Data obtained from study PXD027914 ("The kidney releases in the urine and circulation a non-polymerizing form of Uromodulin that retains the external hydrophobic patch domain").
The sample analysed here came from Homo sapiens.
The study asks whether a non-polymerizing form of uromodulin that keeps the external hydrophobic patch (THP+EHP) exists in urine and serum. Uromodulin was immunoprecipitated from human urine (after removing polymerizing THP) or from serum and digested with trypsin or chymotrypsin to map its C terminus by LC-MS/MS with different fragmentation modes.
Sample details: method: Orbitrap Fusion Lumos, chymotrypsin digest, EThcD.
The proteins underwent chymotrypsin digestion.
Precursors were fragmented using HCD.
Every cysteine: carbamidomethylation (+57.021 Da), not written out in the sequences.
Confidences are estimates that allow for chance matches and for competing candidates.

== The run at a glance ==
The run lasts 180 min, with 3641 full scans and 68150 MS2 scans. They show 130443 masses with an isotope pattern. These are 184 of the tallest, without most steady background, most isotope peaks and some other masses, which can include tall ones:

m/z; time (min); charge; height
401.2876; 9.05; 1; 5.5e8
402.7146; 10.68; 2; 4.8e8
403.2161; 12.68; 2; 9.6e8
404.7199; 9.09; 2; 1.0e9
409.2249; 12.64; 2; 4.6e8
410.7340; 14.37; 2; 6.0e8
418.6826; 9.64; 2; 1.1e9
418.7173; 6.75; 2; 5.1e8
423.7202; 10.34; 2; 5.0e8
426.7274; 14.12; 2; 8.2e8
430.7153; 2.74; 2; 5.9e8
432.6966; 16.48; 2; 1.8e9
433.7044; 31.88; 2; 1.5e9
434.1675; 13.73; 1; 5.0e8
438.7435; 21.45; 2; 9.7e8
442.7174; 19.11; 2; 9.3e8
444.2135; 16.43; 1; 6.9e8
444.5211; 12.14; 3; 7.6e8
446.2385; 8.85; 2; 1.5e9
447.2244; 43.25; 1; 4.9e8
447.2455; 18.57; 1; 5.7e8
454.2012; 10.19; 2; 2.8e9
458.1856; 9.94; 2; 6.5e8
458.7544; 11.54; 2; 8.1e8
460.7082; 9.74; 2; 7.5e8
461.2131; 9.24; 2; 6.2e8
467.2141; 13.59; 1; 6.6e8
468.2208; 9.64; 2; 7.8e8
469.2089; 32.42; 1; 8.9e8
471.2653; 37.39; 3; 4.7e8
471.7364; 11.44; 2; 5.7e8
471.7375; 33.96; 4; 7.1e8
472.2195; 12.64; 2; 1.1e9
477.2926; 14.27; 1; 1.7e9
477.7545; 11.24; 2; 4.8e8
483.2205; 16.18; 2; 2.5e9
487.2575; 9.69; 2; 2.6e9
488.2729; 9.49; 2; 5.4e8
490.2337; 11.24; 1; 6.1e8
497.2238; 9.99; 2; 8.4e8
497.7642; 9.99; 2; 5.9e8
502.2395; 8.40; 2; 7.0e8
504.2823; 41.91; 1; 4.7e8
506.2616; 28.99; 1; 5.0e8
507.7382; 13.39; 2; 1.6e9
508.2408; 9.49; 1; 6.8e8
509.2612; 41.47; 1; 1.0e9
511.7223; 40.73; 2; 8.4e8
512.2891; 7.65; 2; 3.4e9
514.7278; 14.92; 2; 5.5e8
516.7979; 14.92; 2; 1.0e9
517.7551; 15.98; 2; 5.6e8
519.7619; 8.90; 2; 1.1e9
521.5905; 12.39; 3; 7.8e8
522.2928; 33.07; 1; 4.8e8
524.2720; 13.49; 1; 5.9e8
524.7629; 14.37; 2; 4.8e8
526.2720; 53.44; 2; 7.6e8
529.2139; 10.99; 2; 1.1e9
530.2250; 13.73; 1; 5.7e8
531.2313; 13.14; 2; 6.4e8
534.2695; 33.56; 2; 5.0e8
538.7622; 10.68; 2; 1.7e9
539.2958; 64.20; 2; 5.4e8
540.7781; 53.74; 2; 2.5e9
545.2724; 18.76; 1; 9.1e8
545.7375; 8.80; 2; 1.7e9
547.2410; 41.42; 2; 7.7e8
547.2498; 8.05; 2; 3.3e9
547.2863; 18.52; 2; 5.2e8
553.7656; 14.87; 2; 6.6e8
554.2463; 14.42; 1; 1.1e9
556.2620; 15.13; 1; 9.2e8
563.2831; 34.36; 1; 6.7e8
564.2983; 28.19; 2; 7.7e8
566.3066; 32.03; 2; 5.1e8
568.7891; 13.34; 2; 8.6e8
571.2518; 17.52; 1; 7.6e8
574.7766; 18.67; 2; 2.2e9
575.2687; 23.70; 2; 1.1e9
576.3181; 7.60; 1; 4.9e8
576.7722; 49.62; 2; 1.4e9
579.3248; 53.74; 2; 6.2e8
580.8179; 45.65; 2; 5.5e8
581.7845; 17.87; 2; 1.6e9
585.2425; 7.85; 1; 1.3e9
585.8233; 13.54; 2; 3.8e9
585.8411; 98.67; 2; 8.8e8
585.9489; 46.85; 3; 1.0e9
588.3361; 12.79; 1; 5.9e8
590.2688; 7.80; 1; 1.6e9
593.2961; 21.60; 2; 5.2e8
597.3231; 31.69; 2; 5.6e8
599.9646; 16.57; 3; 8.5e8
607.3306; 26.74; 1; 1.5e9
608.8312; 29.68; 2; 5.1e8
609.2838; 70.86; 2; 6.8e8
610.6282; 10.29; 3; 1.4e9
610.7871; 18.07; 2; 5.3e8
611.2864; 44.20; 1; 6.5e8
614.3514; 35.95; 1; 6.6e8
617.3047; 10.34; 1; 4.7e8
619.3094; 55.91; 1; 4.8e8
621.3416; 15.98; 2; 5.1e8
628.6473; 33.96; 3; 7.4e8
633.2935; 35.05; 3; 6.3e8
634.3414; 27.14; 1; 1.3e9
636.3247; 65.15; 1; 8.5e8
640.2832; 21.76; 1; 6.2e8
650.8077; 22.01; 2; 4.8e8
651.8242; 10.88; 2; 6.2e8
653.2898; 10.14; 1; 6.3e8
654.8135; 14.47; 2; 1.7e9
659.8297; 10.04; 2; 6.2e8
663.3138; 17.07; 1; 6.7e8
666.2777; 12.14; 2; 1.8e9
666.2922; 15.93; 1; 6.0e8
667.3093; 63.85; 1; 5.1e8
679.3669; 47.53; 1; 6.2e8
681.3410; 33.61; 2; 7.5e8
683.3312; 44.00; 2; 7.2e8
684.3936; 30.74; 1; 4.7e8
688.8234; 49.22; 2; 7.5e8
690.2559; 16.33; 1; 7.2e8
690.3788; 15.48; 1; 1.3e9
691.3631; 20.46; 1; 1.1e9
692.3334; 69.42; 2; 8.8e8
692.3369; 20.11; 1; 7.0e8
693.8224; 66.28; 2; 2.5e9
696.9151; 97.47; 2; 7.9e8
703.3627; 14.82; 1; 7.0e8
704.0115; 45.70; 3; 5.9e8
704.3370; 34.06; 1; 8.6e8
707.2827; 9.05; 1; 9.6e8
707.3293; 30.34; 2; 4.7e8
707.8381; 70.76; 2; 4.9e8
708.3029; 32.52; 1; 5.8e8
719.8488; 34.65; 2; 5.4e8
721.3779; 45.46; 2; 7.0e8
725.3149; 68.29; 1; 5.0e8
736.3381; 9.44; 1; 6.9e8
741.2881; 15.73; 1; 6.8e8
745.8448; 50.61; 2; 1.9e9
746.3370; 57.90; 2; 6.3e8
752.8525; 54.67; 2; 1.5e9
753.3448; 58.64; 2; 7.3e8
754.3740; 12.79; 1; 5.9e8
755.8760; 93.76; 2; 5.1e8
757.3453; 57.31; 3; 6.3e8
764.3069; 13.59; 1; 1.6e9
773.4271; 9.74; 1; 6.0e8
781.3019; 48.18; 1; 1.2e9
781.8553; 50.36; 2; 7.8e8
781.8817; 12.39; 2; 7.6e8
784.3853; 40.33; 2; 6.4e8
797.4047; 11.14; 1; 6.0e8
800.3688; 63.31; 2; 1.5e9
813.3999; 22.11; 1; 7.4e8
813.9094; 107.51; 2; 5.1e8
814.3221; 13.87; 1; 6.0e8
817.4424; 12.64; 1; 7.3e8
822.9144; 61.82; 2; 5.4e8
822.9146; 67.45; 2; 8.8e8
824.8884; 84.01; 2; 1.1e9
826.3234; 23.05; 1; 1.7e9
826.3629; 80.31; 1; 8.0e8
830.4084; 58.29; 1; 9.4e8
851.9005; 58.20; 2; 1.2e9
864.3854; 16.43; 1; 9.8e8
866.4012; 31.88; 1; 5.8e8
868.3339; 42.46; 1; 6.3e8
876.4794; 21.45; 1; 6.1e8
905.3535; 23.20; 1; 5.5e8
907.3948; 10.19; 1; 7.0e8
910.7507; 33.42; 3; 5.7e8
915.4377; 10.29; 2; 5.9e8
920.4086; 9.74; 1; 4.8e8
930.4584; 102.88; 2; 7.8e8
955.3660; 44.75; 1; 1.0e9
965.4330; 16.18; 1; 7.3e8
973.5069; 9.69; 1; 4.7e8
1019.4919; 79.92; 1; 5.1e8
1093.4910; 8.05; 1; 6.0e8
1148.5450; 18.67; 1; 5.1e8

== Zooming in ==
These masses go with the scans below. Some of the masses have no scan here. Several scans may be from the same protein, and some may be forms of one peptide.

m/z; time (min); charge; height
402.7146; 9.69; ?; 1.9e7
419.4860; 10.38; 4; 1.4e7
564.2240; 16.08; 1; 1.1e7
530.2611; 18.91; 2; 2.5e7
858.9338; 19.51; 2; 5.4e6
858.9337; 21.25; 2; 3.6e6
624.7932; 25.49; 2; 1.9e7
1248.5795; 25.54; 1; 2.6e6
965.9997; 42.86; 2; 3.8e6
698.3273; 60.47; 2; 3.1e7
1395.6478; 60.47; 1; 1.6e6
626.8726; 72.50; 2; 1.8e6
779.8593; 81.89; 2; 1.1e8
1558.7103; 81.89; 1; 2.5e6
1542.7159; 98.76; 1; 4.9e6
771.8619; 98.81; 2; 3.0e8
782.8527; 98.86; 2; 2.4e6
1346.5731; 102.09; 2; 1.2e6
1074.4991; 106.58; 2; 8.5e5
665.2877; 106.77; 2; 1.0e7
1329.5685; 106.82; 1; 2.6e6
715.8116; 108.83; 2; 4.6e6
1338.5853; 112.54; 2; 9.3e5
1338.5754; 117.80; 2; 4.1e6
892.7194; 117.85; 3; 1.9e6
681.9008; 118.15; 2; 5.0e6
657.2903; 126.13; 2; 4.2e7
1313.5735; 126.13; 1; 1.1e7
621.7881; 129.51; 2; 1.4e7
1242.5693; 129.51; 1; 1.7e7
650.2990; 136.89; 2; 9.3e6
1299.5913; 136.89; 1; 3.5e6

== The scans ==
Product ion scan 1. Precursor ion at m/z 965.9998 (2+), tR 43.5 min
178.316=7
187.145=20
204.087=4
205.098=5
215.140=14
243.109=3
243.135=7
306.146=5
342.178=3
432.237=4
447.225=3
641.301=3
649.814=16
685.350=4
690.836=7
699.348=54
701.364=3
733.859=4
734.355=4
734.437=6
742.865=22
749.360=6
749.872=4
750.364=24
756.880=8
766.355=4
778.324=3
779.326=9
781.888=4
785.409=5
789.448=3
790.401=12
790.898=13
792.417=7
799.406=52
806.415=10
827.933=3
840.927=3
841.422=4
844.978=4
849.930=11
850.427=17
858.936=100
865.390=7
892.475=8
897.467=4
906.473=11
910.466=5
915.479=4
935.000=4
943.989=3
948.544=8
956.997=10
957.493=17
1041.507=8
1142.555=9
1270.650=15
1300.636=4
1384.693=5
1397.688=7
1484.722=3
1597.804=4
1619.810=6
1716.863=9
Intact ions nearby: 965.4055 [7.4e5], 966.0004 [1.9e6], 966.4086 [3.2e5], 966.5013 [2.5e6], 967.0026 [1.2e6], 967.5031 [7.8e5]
Marked peaks: y7 = 789.448, y14 = 1619.810, y15 +P = 1716.863, y15(2+) = 858.936, y16(2+) +L = 915.479, b2 +TL = 215.140, b8 = 910.466, b9 +M = 1041.507, b10 +T = 1142.555, b11 +K = 1270.650, b12 +N = 1384.693, b13(2+) +Q = 756.880, b14(2+) +V = 806.415, b15(2+) +S = 849.930, b16(2+) +L = 906.473, y15-NH3(2+) = 850.427, b8-NH3(2+) = 447.225, b15-H2O(2+) = 840.927, b15-NH3(2+) = 841.422, b16-H2O(2+) = 897.467, a2 = 187.145, precursor-H2O(2+) = 956.997, precursor-NH3(2+) = 957.493, NQ internal = 243.109, NQV internal = 342.178
Putative peptide: TLPPSREEMTKNQVSLT
Estimated confidence: high, 99%

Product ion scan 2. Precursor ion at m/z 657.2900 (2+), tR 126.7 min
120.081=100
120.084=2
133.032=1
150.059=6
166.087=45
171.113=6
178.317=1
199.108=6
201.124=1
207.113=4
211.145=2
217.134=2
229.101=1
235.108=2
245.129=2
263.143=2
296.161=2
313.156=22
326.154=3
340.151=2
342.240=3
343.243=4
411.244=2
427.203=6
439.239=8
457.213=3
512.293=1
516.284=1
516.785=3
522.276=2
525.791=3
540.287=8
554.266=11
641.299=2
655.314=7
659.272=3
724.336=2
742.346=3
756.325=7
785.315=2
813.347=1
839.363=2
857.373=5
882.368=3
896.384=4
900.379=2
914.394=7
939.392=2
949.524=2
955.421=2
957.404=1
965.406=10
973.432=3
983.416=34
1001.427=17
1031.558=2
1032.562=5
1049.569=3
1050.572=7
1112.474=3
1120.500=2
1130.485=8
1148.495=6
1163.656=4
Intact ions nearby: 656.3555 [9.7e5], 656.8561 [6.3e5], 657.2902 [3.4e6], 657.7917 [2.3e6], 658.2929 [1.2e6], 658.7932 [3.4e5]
Marked peaks: y1 +F = 166.087, y2 +F = 313.156, y4 +GS = 457.213, y6 +SD = 659.272, b2 +TP = 199.108, b3 +P = 296.161, b4 +M = 427.203, b5 +L = 540.287, b6 +D = 655.314, b7 +S = 742.346, b8 +D = 857.373, b9 +G = 914.394, b10 +S = 1001.427, b11 +F = 1148.495, b5-H2O = 522.276, b7-H2O = 724.336, b8-H2O = 839.363, b9-H2O = 896.384, b10-H2O = 983.416, b11-H2O = 1130.485, a2 = 171.113, a5 = 512.293, a10 = 973.432, a11 = 1120.500, SF-CO internal = 207.113, PM internal = 229.101, SF internal = 235.108, PPM internal = 326.154, PPML internal = 439.239, PPMLD internal = 554.266, PPMLDS internal = 641.299, immonium F = 120.081
Putative peptide: TPPMLDSDGSFF
Estimated confidence: high, 99%

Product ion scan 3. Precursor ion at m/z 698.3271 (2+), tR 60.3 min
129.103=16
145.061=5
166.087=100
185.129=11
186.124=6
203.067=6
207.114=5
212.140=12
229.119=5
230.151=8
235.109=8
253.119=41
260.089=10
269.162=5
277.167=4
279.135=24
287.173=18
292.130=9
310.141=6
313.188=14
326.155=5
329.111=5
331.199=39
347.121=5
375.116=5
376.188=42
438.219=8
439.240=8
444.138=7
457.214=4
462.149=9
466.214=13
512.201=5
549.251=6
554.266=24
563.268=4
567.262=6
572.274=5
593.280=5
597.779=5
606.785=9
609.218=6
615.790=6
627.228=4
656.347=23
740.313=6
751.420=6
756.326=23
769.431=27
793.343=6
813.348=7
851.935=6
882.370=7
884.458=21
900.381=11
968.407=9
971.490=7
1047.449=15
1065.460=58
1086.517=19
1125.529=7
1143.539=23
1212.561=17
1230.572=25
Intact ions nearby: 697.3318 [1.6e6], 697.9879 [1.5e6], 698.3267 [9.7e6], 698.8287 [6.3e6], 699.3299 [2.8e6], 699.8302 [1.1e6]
Marked peaks: y1 +F = 166.087, y2 +S = 253.119, y3 +G = 310.141, y5 +SD = 512.201, y6 +D = 627.228, y7 +L = 740.313, y9 +PM = 968.407, y10 +P = 1065.460, b2 +KT = 230.151, b3 +T = 331.199, b6 +PPM = 656.347, b7 +L = 769.431, b8 +D = 884.458, b9 +S = 971.490, b10 +D = 1086.517, b11 +G = 1143.539, b11(2+) = 572.274, b12 +S = 1230.572, b12(2+) = 615.790, y2-H2O = 235.109, y3-H2O = 292.130, y6-H2O = 609.218, y10-H2O = 1047.449, b2-H2O = 212.140, b3-H2O = 313.188, b7-H2O = 751.420, b11-H2O = 1125.529, b11-H2O(2+) = 563.268, b12-H2O = 1212.561, b12-H2O(2+) = 606.785, GS internal = 145.061, DS internal = 203.067, LD internal = 229.119, SDG internal = 260.089, PPM internal = 326.155, SDGS internal = 347.121, DSDG internal = 375.116, PPML internal = 439.240, PMLD internal = 457.214, PPMLD internal = 554.266
Putative peptide: KTTPPMLDSDGSF
Estimated confidence: high, 99%

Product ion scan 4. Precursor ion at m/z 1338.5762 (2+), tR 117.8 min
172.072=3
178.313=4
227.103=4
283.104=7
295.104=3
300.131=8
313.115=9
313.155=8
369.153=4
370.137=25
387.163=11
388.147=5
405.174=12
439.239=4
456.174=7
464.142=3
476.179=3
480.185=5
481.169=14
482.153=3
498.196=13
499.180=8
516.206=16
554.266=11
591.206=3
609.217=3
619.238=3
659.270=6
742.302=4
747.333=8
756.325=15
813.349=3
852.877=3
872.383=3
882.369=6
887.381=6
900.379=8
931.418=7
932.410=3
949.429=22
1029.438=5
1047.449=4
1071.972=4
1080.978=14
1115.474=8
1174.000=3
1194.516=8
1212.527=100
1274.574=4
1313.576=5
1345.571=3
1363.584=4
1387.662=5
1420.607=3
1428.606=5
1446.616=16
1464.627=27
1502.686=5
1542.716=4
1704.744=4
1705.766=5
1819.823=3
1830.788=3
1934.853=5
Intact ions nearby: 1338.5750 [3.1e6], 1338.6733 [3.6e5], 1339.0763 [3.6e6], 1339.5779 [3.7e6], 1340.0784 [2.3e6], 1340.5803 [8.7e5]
Relative to scan 2, this peptide measures about 1362.57 Da heavier. Shared peaks include that scan's y2 and y6. Moved by the same mass: that scan's y4 to 1819.823 (y16 here).
Marked peaks: y2 +FF = 313.155, y6 = 659.270, y8 +LD = 887.381, y10 +PM = 1115.474, y11 +P = 1212.527, y12 +T = 1313.576, y14 +KT = 1542.716, y16 +NY = 1819.823, y17 +N[Deamidated] = 1934.853, y19(2+) +PE = 1080.978, b4 = 388.147, b5 +Q = 516.206, b7 +PE = 742.302, b12 = 1363.584, b13 +T = 1464.627, y11-H2O = 1194.516, y19-H2O(2+) = 1071.972, b3-H2O = 313.115, b4-H2O = 370.137, b5-H2O = 498.196, b5-NH3 = 499.180, b12-H2O = 1345.571, b13-H2O = 1446.616, b22-NH3(2+) = 1174.000, NG internal = 172.072, PE internal = 227.103, NGQ internal = 300.131, SNGQ internal = 387.163, PPML internal = 439.239, PEN[Deamidated]N internal = 456.174, PPMLD internal = 554.266, PEN[Deamidated]NY internal = 619.238, PEN[Deamidated]NYK internal = 747.333
Putative peptide: ESNGQPEN[Deamidated]NYKTTPPMLDSDGSFF
Estimated confidence: fairly high, 85%
Other candidates: ESNGQPENN[Deamidated]YKTTPPMLDSDGSFF (very low, 15%)
The doubt is over which residue is modified.

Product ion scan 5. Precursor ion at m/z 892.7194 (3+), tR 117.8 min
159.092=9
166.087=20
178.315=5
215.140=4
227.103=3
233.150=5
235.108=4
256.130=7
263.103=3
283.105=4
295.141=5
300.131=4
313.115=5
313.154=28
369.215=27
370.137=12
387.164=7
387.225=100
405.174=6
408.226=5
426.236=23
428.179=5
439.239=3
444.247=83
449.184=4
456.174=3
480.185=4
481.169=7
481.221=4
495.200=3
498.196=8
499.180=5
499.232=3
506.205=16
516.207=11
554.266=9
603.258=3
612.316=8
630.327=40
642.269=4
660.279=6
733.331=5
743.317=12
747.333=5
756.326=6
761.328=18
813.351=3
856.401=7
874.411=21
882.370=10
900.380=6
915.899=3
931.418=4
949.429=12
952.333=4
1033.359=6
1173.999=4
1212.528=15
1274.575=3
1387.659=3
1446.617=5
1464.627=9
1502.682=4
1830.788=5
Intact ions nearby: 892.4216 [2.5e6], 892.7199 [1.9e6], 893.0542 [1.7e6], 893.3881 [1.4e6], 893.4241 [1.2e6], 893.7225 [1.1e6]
Marked peaks: y1 +F = 166.087, y2 +F = 313.154, y11 = 1212.528, b5 = 516.207, b13 = 1464.627, b3-H2O = 313.115, b4-H2O = 370.137, b5-H2O = 498.196, b5-NH3 = 499.180, b13-H2O = 1446.617, b22-NH3(2+) = 1173.999
Putative peptide: ESNGQPEN[Deamidated]NYKTTPPMLDSDGSFF
Estimated confidence: very low, 30%
Other candidates: ESNGQPENN[Deamidated]YKTTPPMLDSDGSFF (very low, 25%)
The doubt is over which residue is modified.

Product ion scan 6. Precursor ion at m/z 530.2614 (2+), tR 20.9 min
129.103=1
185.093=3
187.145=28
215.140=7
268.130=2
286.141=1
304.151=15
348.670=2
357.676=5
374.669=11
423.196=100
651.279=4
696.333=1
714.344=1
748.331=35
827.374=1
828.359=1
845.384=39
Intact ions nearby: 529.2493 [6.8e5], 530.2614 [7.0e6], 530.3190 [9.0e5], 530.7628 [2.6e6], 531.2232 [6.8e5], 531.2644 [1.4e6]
Relative to scan 1, this peptide measures about 871.48 Da lighter. Recurring here: scan 1's b2. Shifted by that mass, divided by the ion's charge: scan 1's y14 to 748.331 (y6 here), y15 to 845.384 (y7 here), y15(2+) to 423.196 (y7(2+) here).
Marked peaks: y5 = 651.279, y6 +P = 748.331, y6(2+) = 374.669, y7 +P = 845.384, y7(2+) = 423.196, b2 +TL = 215.140, y7-H2O = 827.374, y7-NH3 = 828.359, a2 = 187.145, PS internal = 185.093, PPSREE internal = 696.333
Putative peptide: TLPPSREEM
Estimated confidence: fairly high, 90%

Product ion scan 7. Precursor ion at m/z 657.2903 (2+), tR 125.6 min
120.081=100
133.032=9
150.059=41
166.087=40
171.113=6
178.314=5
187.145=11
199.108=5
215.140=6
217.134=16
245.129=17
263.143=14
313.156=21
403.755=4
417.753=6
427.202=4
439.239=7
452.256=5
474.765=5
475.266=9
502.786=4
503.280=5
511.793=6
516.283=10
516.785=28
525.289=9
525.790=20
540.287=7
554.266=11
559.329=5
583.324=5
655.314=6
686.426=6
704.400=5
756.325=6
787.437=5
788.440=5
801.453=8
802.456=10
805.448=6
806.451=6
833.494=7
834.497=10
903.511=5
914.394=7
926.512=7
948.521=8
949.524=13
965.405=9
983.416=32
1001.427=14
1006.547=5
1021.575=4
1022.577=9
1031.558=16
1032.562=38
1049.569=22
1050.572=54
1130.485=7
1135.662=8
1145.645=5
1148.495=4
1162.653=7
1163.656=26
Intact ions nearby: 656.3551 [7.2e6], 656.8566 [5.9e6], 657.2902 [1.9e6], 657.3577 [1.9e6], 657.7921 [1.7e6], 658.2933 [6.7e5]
Same precursor as scan 2. The peaks in common include that scan's b4, b5, b6, b9, b10, b11, y1 and y2.
Marked peaks: y1 +F = 166.087, y2 +F = 313.156, b2 +TP = 199.108, b4 +PM = 427.202, b5 +L = 540.287, b6 +D = 655.314, b9 +SDG = 914.394, b10 +S = 1001.427, b11 +F = 1148.495, b10-H2O = 983.416, b11-H2O = 1130.485, a2 = 171.113, PPML internal = 439.239, PPMLD internal = 554.266, immonium F = 120.081
Putative peptide: TPPMLDSDGSFF
Estimated confidence: high, 99%

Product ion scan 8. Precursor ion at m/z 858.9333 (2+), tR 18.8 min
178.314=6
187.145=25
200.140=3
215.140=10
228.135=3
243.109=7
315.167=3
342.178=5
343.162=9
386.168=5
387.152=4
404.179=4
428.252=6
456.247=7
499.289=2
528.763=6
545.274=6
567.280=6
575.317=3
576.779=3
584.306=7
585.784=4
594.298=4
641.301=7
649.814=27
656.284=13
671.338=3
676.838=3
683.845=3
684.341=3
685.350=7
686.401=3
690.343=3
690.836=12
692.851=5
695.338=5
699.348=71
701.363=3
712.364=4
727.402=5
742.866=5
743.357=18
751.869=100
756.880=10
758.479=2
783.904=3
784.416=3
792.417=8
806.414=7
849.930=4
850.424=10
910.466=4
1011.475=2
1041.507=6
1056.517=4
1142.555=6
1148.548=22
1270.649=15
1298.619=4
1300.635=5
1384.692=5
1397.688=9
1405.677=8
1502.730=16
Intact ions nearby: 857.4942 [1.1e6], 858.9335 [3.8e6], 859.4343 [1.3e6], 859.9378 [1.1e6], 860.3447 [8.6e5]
Relative to scan 1, the neutral mass is about 214.13 Da lighter. Recurring here: scan 1's b2, b8, b9, b10, b11, b12, b13(2+) and b14(2+). Shifted by that mass, divided by the ion's charge: that scan's y7 to 575.317 (y5 here), y14 to 1405.677 (y12 here), y15 to 1502.730 (y13 here), y15(2+) to 751.869 (y13(2+) here).
Marked peaks: y5 = 575.317, y12 = 1405.677, y13 +P = 1502.730, y13(2+) = 751.869, b2 +TL = 215.140, b8 = 910.466, b9 +M = 1041.507, b10 +T = 1142.555, b11 +K = 1270.649, b12 +N = 1384.692, b12(2+) = 692.851, b13(2+) +Q = 756.880, b14(2+) +V = 806.414, y3-H2O = 315.167, y13-H2O(2+) = 742.866, y13-NH3(2+) = 743.357, b12-H2O(2+) = 683.845, b12-NH3(2+) = 684.341, a2 = 187.145, precursor-H2O(2+) = 849.930, precursor-NH3(2+) = 850.424, QV-CO internal = 200.140, QV internal = 228.135, NQ internal = 243.109, NQV internal = 342.178
Putative peptide: TLPPSREEMTKNQVS
Estimated confidence: high, 99%

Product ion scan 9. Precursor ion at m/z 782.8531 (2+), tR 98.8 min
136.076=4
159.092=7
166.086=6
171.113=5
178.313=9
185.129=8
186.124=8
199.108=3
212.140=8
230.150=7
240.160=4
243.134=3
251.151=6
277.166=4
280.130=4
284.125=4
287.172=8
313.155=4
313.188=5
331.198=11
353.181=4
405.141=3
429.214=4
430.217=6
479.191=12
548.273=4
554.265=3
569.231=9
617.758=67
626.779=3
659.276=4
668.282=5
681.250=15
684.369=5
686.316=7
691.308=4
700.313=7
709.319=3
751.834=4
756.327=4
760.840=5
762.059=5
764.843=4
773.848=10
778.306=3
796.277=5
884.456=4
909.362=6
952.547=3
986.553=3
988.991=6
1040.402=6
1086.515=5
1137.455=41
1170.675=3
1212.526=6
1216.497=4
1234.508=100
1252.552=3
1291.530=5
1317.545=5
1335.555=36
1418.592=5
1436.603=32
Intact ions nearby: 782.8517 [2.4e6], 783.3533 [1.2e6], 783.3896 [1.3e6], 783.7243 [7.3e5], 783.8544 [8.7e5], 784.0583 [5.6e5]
Marked peaks: nothing assigned
Putative peptide: no peptide assigned

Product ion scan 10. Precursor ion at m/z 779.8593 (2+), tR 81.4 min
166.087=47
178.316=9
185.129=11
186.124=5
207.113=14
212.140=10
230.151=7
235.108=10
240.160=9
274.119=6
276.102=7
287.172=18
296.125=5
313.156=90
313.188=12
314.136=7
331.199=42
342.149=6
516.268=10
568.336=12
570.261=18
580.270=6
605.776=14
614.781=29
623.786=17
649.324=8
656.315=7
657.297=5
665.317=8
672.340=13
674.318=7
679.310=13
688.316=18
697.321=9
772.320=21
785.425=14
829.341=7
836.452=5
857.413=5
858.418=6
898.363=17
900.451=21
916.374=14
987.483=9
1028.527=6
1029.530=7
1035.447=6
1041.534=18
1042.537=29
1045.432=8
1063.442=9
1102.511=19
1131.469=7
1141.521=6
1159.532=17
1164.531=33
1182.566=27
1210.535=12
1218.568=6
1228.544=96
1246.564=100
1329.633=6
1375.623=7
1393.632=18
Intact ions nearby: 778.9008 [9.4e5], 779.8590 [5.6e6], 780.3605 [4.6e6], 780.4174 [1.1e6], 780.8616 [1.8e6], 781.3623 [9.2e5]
Compared with scan 3, this peptide measures about 163.06 Da heavier. The peaks in common include scan 3's b2, b3 and y1. Shifted by that mass, divided by the ion's charge: that scan's b12 to 1393.632 (b13 here), b12(2+) to 697.321 (b13(2+) here), y9 to 1131.469 (y10 here).
Marked peaks: y1 +F = 166.087, y2 +F = 313.156, y10 = 1131.469, b2 +KT = 230.151, b3 +T = 331.199, b6 +PPM[Oxidation] = 672.340, b7 +L = 785.425, b8 +D = 900.451, b9 +S = 987.483, b10 +D = 1102.511, b11 +G = 1159.532, b11(2+) = 580.270, b12 +S = 1246.564, b12(2+) = 623.786, b13 +F = 1393.632, b13(2+) = 697.321, y11-CH4SO = 1164.531, b2-H2O = 212.140, b3-H2O = 313.188, b8-CH4SO = 836.452, b11-H2O = 1141.521, b12-CH4SO = 1182.566, b12-H2O = 1228.544, b12-H2O(2+) = 614.781, b13-CH4SO = 1329.633, b13-H2O = 1375.623, b13-H2O(2+) = 688.316, a12 = 1218.568, SF-CO internal = 207.113, SF internal = 235.108, PPM[Oxidation] internal = 342.149, PPM[Oxidation]LD internal = 570.261, PPM[Oxidation]LDS internal = 657.297
Putative peptide: KTTPPM[Oxidation]LDSDGSFF
Estimated confidence: high, 99%

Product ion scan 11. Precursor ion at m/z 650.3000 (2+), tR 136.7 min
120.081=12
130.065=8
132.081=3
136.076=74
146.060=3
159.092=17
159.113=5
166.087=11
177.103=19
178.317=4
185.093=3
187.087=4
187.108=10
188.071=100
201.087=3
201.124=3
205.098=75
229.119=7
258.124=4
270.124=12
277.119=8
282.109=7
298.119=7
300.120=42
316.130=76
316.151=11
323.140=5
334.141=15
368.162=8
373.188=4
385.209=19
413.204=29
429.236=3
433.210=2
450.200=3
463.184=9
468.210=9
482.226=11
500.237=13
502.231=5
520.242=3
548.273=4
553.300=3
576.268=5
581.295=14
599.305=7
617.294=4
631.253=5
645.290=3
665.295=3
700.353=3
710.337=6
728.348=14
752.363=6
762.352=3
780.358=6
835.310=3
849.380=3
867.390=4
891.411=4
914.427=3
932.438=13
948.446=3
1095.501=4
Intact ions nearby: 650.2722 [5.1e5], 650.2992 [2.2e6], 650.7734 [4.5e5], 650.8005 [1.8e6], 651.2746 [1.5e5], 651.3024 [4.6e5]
Marked peaks: y2 +EW = 334.141, y3 +V = 433.210, y4 +S = 520.242, y8 = 932.438, b2 +GF = 205.098, b3 +Y = 368.162, b7 = 780.358, b8 +S = 867.390, b10 +VE = 1095.501, y2-H2O = 316.130, y4-H2O = 502.231, y8-H2O = 914.427, b2-H2O = 187.087, b7-H2O = 762.352, b8-H2O = 849.380, b9-H2O = 948.446, a2 = 177.103, a7 = 752.363, SV-CO internal = 159.113, PS internal = 185.093, SV internal = 187.108, IS internal = 201.124, DI internal = 229.119, PSD-H2O internal = 282.109, PSD internal = 300.120, SDI internal = 316.151, PSDI internal = 413.204, ISVE internal = 429.236, YPSD internal = 463.184, PSDIS internal = 500.237, PSDISV internal = 599.305, immonium F = 120.081, immonium Y = 136.076, immonium W = 159.092
Putative peptide: GFYPSDISVEW
Estimated confidence: high, 99%

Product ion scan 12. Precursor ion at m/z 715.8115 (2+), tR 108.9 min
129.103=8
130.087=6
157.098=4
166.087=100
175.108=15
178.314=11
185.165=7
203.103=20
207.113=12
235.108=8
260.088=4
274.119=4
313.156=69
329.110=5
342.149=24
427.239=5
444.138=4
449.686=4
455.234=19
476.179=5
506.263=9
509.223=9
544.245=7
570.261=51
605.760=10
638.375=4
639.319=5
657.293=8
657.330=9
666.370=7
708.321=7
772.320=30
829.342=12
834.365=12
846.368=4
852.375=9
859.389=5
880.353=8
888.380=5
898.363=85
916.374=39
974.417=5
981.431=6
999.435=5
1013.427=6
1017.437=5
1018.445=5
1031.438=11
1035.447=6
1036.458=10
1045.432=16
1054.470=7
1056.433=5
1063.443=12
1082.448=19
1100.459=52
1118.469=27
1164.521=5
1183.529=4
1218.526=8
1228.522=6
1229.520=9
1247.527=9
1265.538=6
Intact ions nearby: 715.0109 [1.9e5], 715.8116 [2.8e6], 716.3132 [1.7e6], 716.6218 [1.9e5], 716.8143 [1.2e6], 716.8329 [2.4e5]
Relative to scan 10, the neutral mass is about 128.10 Da lighter. Recurring here: scan 10's y1 and y2. Shifted by that mass: scan 10's b3 to 203.103 (b2 here), b6 to 544.245 (b5 here), b7 to 657.330 (b6 here), b9 to 859.389 (b8 here), b10 to 974.417 (b9 here).
Marked peaks: y1 +F = 166.087, y2 +F = 313.156, y11 = 1228.522, b2 +TT = 203.103, b5 +PPM[Oxidation] = 544.245, b6 +L = 657.330, b8 +DS = 859.389, b9 +D = 974.417, b10 +G = 1031.438, b11 +S = 1118.469, b12 +F = 1265.538, y11-CH4SO = 1164.521, b6-H2O = 639.319, b10-H2O = 1013.427, b11-CH4SO = 1054.470, b11-H2O = 1100.459, b12-H2O = 1247.527, a2 = 175.108, SDG internal = 260.088, PPM[Oxidation] internal = 342.149, PPM[Oxidation]L internal = 455.234, PPM[Oxidation]LD internal = 570.261, PPM[Oxidation]LDS internal = 657.293, y11 isotope = 1229.520
Putative peptide: TTPPM[Oxidation]LDSDGSFF
Estimated confidence: fairly high, 95%

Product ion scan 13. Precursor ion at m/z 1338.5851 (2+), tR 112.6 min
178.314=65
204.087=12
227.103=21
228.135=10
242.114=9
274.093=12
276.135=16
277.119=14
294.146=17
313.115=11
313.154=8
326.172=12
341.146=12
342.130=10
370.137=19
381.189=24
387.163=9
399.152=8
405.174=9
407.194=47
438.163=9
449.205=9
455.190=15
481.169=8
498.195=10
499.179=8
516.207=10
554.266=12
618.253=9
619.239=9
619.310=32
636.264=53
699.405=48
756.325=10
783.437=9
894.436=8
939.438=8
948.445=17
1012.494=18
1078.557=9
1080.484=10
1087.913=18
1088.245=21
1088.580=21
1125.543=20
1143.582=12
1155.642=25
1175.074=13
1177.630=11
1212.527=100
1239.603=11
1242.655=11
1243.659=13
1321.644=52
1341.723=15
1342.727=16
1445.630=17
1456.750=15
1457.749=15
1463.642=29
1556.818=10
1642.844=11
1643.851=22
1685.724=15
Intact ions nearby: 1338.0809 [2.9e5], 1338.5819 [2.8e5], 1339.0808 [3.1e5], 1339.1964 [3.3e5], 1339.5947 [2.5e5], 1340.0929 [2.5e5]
Marked peaks: y2 +FF = 313.154, y11 = 1212.527, y19(2+) = 1080.484, b5 = 516.207, b13 = 1463.642, b3-H2O = 313.115, b4-H2O = 370.137, b5-H2O = 498.195, b5-NH3 = 499.179, b13-H2O = 1445.630
Putative peptide: ESNGQPENNYKTTPPMLDSDGSFF picked at isotope +1
Estimated confidence: low, 60%

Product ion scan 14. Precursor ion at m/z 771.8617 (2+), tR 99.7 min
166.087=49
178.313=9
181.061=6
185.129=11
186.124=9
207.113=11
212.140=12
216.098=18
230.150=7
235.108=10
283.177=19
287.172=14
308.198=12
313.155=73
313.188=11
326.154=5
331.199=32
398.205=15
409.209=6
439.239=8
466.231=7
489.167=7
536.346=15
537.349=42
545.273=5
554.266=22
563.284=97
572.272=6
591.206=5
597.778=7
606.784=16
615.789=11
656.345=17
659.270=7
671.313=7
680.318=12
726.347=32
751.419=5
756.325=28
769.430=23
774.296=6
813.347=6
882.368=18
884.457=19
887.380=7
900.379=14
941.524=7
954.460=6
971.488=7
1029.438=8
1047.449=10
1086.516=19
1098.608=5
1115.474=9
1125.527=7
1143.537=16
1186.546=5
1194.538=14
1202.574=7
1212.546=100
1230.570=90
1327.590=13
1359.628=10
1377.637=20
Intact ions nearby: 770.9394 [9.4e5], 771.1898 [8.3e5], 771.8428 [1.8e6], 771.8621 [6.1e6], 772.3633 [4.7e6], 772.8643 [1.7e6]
Against scan 10, this peptide measures about 16.00 Da lighter. Shared peaks include that scan's b2, b3, y1 and y2. Moved by the same mass: that scan's b6 to 656.345, b7 to 769.430, b8 to 884.457, b9 to 971.488, b10 to 1086.516.
Marked peaks: y1 +F = 166.087, y2 +F = 313.155, y6 = 659.270, y7 +D = 774.296, y8 +L = 887.380, y10 +PM = 1115.474, b2 +KT = 230.150, b3 +T = 331.199, b6 +PPM = 656.345, b7 +L = 769.430, b8 +D = 884.457, b9 +S = 971.488, b10 +D = 1086.516, b11 +G = 1143.537, b11(2+) = 572.272, b12 +S = 1230.570, b12(2+) = 615.789, b13 +F = 1377.637, b2-H2O = 212.140, b3-H2O = 313.188, b7-H2O = 751.419, b9-NH3 = 954.460, b11-H2O = 1125.527, b12-H2O(2+) = 606.784, b13-H2O = 1359.628, b13-H2O(2+) = 680.318, a12 = 1202.574, SF-CO internal = 207.113, SF internal = 235.108, PPM internal = 326.154, PPML internal = 439.239, PPMLD internal = 554.266
Putative peptide: KTTPPMLDSDGSFF
Estimated confidence: high, 99%

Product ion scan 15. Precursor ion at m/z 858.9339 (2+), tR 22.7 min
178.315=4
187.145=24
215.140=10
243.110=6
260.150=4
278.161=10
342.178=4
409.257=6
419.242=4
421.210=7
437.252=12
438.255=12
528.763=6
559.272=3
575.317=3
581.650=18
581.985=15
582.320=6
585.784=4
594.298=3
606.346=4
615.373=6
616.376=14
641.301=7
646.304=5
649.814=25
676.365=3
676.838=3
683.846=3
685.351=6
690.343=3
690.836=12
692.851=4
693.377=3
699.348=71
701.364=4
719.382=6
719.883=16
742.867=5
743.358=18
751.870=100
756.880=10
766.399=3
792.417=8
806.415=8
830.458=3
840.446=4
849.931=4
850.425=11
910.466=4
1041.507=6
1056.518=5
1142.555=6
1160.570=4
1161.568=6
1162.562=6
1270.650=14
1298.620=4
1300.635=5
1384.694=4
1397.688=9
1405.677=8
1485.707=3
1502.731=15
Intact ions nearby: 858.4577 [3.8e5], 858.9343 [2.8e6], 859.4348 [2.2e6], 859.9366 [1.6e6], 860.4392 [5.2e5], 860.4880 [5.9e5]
Same precursor as scan 8, but 4 min later. Shared peaks include that scan's b12, b12(2+), b13(2+), b14(2+), y5, y12, y13 and y13(2+).
Marked peaks: y5 = 575.317, y6 +T = 676.365, y12 = 1405.677, y13 +P = 1502.731, y13(2+) = 751.870, b2 +TL = 215.140, b8 = 910.466, b9 +M = 1041.507, b10 +T = 1142.555, b11 +K = 1270.650, b12 +N = 1384.694, b12(2+) = 692.851, b13(2+) +Q = 756.880, b14(2+) +V = 806.415, y11-NH3(2+) = 646.304, y13-NH3 = 1485.707, y13-H2O(2+) = 742.867, y13-NH3(2+) = 743.358, b12-H2O(2+) = 683.846, a2 = 187.145, precursor-H2O(2+) = 849.931, precursor-NH3(2+) = 850.425, NQ internal = 243.110, NQV internal = 342.178
Putative peptide: TLPPSREEMTKNQVS
Estimated confidence: high, 99%

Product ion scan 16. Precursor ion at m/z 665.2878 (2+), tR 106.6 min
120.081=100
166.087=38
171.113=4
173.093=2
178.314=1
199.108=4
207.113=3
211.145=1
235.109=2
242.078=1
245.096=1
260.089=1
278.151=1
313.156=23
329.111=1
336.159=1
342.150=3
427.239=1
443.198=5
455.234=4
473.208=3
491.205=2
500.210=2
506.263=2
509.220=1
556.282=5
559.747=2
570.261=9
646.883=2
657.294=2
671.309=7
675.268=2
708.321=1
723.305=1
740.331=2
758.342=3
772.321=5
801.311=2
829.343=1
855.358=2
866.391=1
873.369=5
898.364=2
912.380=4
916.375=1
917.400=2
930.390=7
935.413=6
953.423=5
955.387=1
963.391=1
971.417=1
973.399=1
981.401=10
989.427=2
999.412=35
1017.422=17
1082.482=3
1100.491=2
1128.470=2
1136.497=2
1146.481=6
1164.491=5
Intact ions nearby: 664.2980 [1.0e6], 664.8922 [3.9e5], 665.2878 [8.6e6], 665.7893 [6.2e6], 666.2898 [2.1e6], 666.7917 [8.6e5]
Relative to scan 7, the neutral mass is about 15.99 Da heavier. The peaks in common include that scan's b2, y1 and y2. Moved by the same mass: that scan's b4 to 443.198, b5 to 556.282, b6 to 671.309, b9 to 930.390, b10 to 1017.422.
Marked peaks: y1 +F = 166.087, y2 +F = 313.156, b2 +TP = 199.108, b4 +PM[Oxidation] = 443.198, b5 +L = 556.282, b6 +D = 671.309, b7 +S = 758.342, b8 +D = 873.369, b9 +G = 930.390, b10 +S = 1017.422, b11 +F = 1164.491, b3-H2O = 278.151, b7-H2O = 740.331, b8-H2O = 855.358, b9-CH4SO = 866.391, b9-H2O = 912.380, b10-CH4SO = 953.423, b10-H2O = 999.412, b11-CH4SO = 1100.491, b11-H2O = 1146.481, a2 = 171.113, a10 = 989.427, a11 = 1136.497, SF-CO internal = 207.113, SF internal = 235.109, SDG-H2O internal = 242.078, PM[Oxidation] internal = 245.096, SDG internal = 260.089, PPM[Oxidation] internal = 342.150, PPM[Oxidation]L internal = 455.234, PM[Oxidation]LD internal = 473.208, PPM[Oxidation]LD internal = 570.261, PPM[Oxidation]LDS internal = 657.294, PM[Oxidation]LDSD internal = 675.268, immonium F = 120.081
Putative peptide: TPPM[Oxidation]LDSDGSFF
Estimated confidence: fairly high, 95%

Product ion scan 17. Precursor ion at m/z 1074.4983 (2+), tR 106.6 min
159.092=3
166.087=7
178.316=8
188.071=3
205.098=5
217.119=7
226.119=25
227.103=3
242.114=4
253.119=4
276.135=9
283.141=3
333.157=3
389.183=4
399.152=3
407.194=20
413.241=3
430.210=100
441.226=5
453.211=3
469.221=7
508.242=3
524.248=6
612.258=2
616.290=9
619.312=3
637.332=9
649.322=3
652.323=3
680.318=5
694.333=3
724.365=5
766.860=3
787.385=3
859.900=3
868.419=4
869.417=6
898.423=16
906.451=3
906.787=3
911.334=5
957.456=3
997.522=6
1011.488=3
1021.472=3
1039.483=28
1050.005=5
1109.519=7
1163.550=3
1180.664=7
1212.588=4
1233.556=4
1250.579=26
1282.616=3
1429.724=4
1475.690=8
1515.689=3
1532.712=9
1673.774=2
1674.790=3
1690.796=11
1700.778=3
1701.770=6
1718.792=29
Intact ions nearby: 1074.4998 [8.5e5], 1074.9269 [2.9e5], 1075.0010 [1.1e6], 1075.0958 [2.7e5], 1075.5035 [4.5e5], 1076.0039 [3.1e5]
Marked peaks: y1 +W = 205.098, y2 +A = 276.135, y3 +G = 333.157, y4 +P = 430.210, y5 +W = 616.290, y8 +PQG = 898.423, y10 +PN = 1109.519, b4 = 453.211, b5 +A = 524.248, b6 +L = 637.332, b7 +S = 724.365, b9 +GS = 868.419, b11 +GN = 1039.483, b13 +PN = 1250.579, b15 +PQ = 1475.690, b16 +G = 1532.712, b16(2+) = 766.860, b17 +W = 1718.792, b17(2+) = 859.900, b11-H2O = 1021.472, b13-NH3 = 1233.556, b16-NH3 = 1515.689, b17-H2O = 1700.778, b17-NH3 = 1701.770, a11 = 1011.488, a17 = 1690.796, PQ internal = 226.119, PQG internal = 283.141, PQGW internal = 469.221, PNPQGW internal = 680.318, immonium W = 159.092
Putative peptide: SLHDALSGSGNPNPQGWPGAW
Estimated confidence: high, 99%

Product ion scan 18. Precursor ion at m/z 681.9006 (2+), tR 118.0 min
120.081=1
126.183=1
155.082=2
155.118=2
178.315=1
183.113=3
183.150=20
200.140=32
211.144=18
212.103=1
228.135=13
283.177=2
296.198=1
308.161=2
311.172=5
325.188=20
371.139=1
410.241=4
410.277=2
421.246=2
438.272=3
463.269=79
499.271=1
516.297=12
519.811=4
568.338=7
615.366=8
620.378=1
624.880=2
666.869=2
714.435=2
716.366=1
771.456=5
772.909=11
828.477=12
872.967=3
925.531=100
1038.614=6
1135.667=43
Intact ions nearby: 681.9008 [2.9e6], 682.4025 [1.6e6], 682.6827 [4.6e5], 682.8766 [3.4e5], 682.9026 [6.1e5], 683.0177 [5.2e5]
Marked peaks: y4 = 516.297, y5 +V = 615.366, y6 +V = 714.435, y7 +G = 771.456, y8 +G = 828.477, y9 +P = 925.531, y9(2+) = 463.269, y10 +L = 1038.614, y10(2+) = 519.811, y11 +P = 1135.667, y11(2+) = 568.338, y12(2+) +L = 624.880, b2 +NL = 228.135, b3 +P = 325.188, b4 +L = 438.272, y4-NH3 = 499.271, b3-NH3 = 308.161, b4-NH3 = 421.246, a2 = 200.140, a4 = 410.277, PG internal = 155.082, LP-CO internal = 183.150, LP internal = 211.144, PGG internal = 212.103, VVP internal = 296.198, PGGV internal = 311.172, PGGVV internal = 410.241
Putative peptide: NLPLPGGVVPRML
Estimated confidence: high, 99%

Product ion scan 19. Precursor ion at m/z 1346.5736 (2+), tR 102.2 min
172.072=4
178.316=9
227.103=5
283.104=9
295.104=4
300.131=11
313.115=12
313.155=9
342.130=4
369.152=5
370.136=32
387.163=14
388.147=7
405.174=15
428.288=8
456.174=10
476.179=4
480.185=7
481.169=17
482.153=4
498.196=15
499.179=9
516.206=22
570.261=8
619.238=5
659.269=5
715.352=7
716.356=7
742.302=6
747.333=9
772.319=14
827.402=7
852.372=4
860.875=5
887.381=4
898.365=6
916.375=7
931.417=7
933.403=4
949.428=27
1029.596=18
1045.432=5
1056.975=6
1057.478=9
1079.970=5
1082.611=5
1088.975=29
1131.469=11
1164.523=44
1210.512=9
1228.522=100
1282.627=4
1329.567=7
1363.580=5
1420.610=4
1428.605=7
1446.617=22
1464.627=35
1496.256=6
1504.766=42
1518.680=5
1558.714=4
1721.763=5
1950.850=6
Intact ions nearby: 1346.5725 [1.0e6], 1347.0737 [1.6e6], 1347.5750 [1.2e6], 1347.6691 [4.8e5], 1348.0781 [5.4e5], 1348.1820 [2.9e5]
Marked peaks: y2 +FF = 313.155, y6 = 659.269, y8 +LD = 887.381, y10 +PM[Oxidation] = 1131.469, y11 +P = 1228.522, y12 +T = 1329.567, y14 +KT = 1558.714, y15 +Y = 1721.763, y17 +N[Deamidated]N = 1950.850, y19(2+) +PE = 1088.975, b4 = 388.147, b5 +Q = 516.206, b7 +PE = 742.302, b12 = 1363.580, b13 +T = 1464.627, y11-CH4SO = 1164.523, y11-H2O = 1210.512, y19-CH4SO(2+) = 1056.975, y19-H2O(2+) = 1079.970, b3-H2O = 313.115, b4-H2O = 370.136, b5-H2O = 498.196, b5-NH3 = 499.179, b13-H2O = 1446.617, NG internal = 172.072, PE internal = 227.103, NGQ internal = 300.131, PEN[Deamidated] internal = 342.130, SNGQ internal = 387.163, PEN[Deamidated]N internal = 456.174, PPM[Oxidation]LD internal = 570.261, PEN[Deamidated]NY internal = 619.238, PEN[Deamidated]NYK internal = 747.333, y19-CH4SO(2+) isotope = 1057.478
Putative peptide: ESNGQPEN[Deamidated]NYKTTPPM[Oxidation]LDSDGSFF
Estimated confidence: low, 45%
Other candidates: ESNGQPENN[Deamidated]YKTTPPM[Oxidation]LDSDGSFF (low, 40%)
The doubt is over which residue is modified.

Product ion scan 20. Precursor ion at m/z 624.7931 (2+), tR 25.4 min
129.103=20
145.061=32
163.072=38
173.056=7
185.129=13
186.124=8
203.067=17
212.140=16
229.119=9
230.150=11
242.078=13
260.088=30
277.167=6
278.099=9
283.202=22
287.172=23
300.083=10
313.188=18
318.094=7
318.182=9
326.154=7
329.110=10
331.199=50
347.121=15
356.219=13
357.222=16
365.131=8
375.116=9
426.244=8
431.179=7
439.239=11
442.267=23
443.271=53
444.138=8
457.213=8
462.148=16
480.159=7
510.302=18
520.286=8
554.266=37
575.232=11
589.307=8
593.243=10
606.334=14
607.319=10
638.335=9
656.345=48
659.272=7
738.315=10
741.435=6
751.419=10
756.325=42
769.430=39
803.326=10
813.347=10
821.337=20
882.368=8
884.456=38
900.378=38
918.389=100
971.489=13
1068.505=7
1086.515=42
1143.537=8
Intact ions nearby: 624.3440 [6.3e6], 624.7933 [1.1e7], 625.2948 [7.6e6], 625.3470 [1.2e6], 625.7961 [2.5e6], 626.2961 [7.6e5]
Compared with scan 3, the neutral mass is about 147.07 Da lighter. The peaks in common include that scan's b2, b3, b6, b7, b8, b9, b10 and b11. Moved by the same mass: that scan's y3 to 163.072 (y2 here), y5 to 365.131 (y4 here), y6 to 480.159 (y5 here), y7 to 593.243 (y6 here), y9 to 821.337 (y8 here).
Marked peaks: y2 +GS = 163.072, y3 +D = 278.099, y4 +S = 365.131, y5 +D = 480.159, y6 +L = 593.243, y8 +PM = 821.337, y9 +P = 918.389, b2 +KT = 230.150, b3 +T = 331.199, b6 +PPM = 656.345, b7 +L = 769.430, b8 +D = 884.456, b9 +S = 971.489, b10 +D = 1086.515, b11 +G = 1143.537, y2-H2O = 145.061, y3-H2O = 260.088, y4-H2O = 347.121, y5-H2O = 462.148, y6-H2O = 575.232, y8-H2O = 803.326, y9-H2O = 900.378, b2-H2O = 212.140, b3-H2O = 313.188, b6-H2O = 638.335, b7-H2O = 751.419, b10-H2O = 1068.505, a7 = 741.435, DG internal = 173.056, DS internal = 203.067, LD internal = 229.119, DSD-H2O internal = 300.083, DSD internal = 318.094, PPM internal = 326.154, DSDG internal = 375.116, LDSD internal = 431.179, PPML internal = 439.239, PMLD internal = 457.213, PPMLD internal = 554.266, PMLDSD internal = 659.272
Putative peptide: KTTPPMLDSDGS
Estimated confidence: high, 99%

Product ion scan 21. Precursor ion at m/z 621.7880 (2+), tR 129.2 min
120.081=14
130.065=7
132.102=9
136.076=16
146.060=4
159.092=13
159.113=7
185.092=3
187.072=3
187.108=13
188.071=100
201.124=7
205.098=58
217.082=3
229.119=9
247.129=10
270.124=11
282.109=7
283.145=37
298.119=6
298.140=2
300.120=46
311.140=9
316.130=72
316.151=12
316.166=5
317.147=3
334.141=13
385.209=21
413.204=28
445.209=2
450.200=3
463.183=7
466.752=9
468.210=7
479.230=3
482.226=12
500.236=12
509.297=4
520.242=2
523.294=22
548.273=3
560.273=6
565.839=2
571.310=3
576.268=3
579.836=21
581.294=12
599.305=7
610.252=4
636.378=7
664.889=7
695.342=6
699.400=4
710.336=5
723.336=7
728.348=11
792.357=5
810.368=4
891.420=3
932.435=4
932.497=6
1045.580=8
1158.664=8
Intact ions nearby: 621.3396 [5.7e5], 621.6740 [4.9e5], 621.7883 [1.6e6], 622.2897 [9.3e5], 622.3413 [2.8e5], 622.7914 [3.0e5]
Against scan 11, this peptide measures about 57.02 Da lighter. The peaks in common include scan 11's y2, y4 and y8. Shifted by that mass: that scan's b3 to 311.140 (b2 here), b7 to 723.336 (b6 here), b8 to 810.368 (b7 here).
Marked peaks: y1 +W = 205.098, y2 +E = 334.141, y4 +SV = 520.242, y8 = 932.435, b2 +FY = 311.140, b5 +PSD = 610.252, b6 +I = 723.336, b7 +S = 810.368, y2-H2O = 316.130, b7-H2O = 792.357, b8-H2O = 891.420, a2 = 283.145, a6 = 695.342, PSD-H2O internal = 282.109, SDI-H2O internal = 298.140, PSD internal = 300.120, SDI internal = 316.151, PSDI internal = 413.204, YPSD internal = 463.183, PSDIS internal = 500.236, PSDISV internal = 599.305, immonium F = 120.081, immonium Y = 136.076, immonium W = 159.092
Putative peptide: FYPSDISVEW
Estimated confidence: high, 99%

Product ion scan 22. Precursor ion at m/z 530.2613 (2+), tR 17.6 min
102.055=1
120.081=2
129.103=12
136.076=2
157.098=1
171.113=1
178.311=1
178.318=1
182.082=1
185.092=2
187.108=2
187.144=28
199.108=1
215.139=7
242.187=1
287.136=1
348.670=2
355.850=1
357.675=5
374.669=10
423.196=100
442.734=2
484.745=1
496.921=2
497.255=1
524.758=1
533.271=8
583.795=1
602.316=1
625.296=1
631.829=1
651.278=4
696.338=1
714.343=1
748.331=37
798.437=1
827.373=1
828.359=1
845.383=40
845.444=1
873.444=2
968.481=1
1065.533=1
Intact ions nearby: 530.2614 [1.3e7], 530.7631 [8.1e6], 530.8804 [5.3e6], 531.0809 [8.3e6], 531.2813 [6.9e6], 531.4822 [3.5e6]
Same precursor as scan 6, but 3 min earlier. The peaks in common include scan 6's b2, y5, y6, y6(2+), y7 and y7(2+).
Marked peaks: y5 = 651.278, y6 +P = 748.331, y6(2+) = 374.669, y7 +P = 845.383, y7(2+) = 423.196, b2 +TL = 215.139, y7-H2O = 827.373, y7-NH3 = 828.359, a2 = 187.144, PS-CO internal = 157.098, PS internal = 185.092, immonium E = 102.055
Putative peptide: TLPPSREEM
Estimated confidence: fairly high, 90%

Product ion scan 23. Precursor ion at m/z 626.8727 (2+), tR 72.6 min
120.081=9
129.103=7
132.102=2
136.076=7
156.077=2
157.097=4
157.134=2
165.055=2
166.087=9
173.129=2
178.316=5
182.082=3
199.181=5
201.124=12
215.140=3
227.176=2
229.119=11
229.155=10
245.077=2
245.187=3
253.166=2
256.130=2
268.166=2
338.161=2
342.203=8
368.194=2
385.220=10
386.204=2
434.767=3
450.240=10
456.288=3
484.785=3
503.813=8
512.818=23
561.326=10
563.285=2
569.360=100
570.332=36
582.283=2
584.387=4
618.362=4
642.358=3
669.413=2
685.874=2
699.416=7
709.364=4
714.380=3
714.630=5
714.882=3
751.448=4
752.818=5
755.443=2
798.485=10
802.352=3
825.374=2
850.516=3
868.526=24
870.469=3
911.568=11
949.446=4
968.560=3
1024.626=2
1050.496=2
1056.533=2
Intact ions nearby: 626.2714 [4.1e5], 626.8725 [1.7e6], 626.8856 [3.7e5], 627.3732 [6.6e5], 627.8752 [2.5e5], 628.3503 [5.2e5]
Marked peaks: y1 +L = 132.102, y8 = 868.526, y8(2+) = 434.767, y9 +R = 1024.626, y9(2+) = 512.818, y10(2+) +L = 569.360, b2 +DL = 229.119, b3 +R = 385.220, b7 = 751.448, b8 +V = 850.516, b9(2+) +R = 503.813, b10(2+) +D = 561.326, y3-NH3 = 386.204, b3-NH3 = 368.194, a2 = 201.124, precursor-NH3(2+) = 618.362, GV-CO internal = 129.103, GV internal = 157.097
Putative peptide: DLRPGVIVRDL
Estimated confidence: fairly high, 95%

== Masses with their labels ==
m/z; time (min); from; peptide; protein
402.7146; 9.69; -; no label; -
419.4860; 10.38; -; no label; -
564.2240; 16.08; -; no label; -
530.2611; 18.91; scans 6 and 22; TLPPSREEM; IGHG2 (or a close relative)
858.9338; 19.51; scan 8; TLPPSREEMTKNQVS; IGHG2 (or a close relative)
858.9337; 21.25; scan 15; TLPPSREEMTKNQVS; IGHG2 (or a close relative)
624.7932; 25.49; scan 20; KTTPPMLDSDGS; IGHG2
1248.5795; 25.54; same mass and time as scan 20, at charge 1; KTTPPMLDSDGS; IGHG2
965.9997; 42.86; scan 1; TLPPSREEMTKNQVSLT; IGHG2 (or a close relative)
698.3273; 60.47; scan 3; KTTPPMLDSDGSF; IGHG2
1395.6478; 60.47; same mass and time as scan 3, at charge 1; KTTPPMLDSDGSF; IGHG2
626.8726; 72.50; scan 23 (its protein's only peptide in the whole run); DLRPGVIVRDL; MAT1A (or a close relative) (rests on one peptide)
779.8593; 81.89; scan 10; KTTPPM[Oxidation]LDSDGSFF; IGHG2
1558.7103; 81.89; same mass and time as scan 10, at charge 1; KTTPPM[Oxidation]LDSDGSFF; IGHG2
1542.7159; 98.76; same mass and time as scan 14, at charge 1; KTTPPMLDSDGSFF; IGHG2
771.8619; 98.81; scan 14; KTTPPMLDSDGSFF; IGHG2
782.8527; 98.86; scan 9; no label; -
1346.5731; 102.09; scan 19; ESNGQPEN[Deamidated]NYKTTPPM[Oxidation]LDSDGSFF (site uncertain); IGHG2
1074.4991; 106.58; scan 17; SLHDALSGSGNPNPQGWPGAW; LGALS3
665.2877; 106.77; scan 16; TPPM[Oxidation]LDSDGSFF; IGHG2 (or a close relative)
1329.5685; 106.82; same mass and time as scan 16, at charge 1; TPPM[Oxidation]LDSDGSFF; IGHG2 (or a close relative)
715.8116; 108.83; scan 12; TTPPM[Oxidation]LDSDGSFF; IGHG2 (or a close relative)
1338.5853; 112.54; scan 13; ESNGQPENNYKTTPPMLDSDGSFF picked at isotope +1 (uncertain); IGHG2, if the peptide is right
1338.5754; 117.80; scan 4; ESNGQPEN[Deamidated]NYKTTPPMLDSDGSFF (site uncertain); IGHG2
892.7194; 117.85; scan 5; ESNGQPEN[Deamidated]NYKTTPPMLDSDGSFF (only a guess); IGHG2, if the peptide is right
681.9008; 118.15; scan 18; NLPLPGGVVPRML; LGALS3
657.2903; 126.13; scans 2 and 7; TPPMLDSDGSFF; IGHG2 (or a close relative)
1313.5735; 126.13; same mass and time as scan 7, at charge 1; TPPMLDSDGSFF; IGHG2 (or a close relative)
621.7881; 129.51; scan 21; FYPSDISVEW; IGHG2
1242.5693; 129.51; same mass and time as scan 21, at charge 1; FYPSDISVEW; IGHG2
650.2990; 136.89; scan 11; GFYPSDISVEW; IGHG2
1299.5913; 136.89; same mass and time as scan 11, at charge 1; GFYPSDISVEW; IGHG2

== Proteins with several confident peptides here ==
- Scans 1, 2, 3, 4, 6, 7, 8, 10, 11, 12, 14, 15, 16, 19, 20, 21 and 22: 11 peptides of Immunoglobulin heavy constant gamma 2 (IGHG2, P01859). These scans cover residues 229-245 and 250-284 of its 395 residues. 5 of the peptides could also come from a close relative. Scans 5 and 13 may belong here too.
- Scans 17 and 18: 2 peptides of Galectin-3 (LGALS3, P17931). These scans cover residues 6-26 and 119-131 of its 250 residues.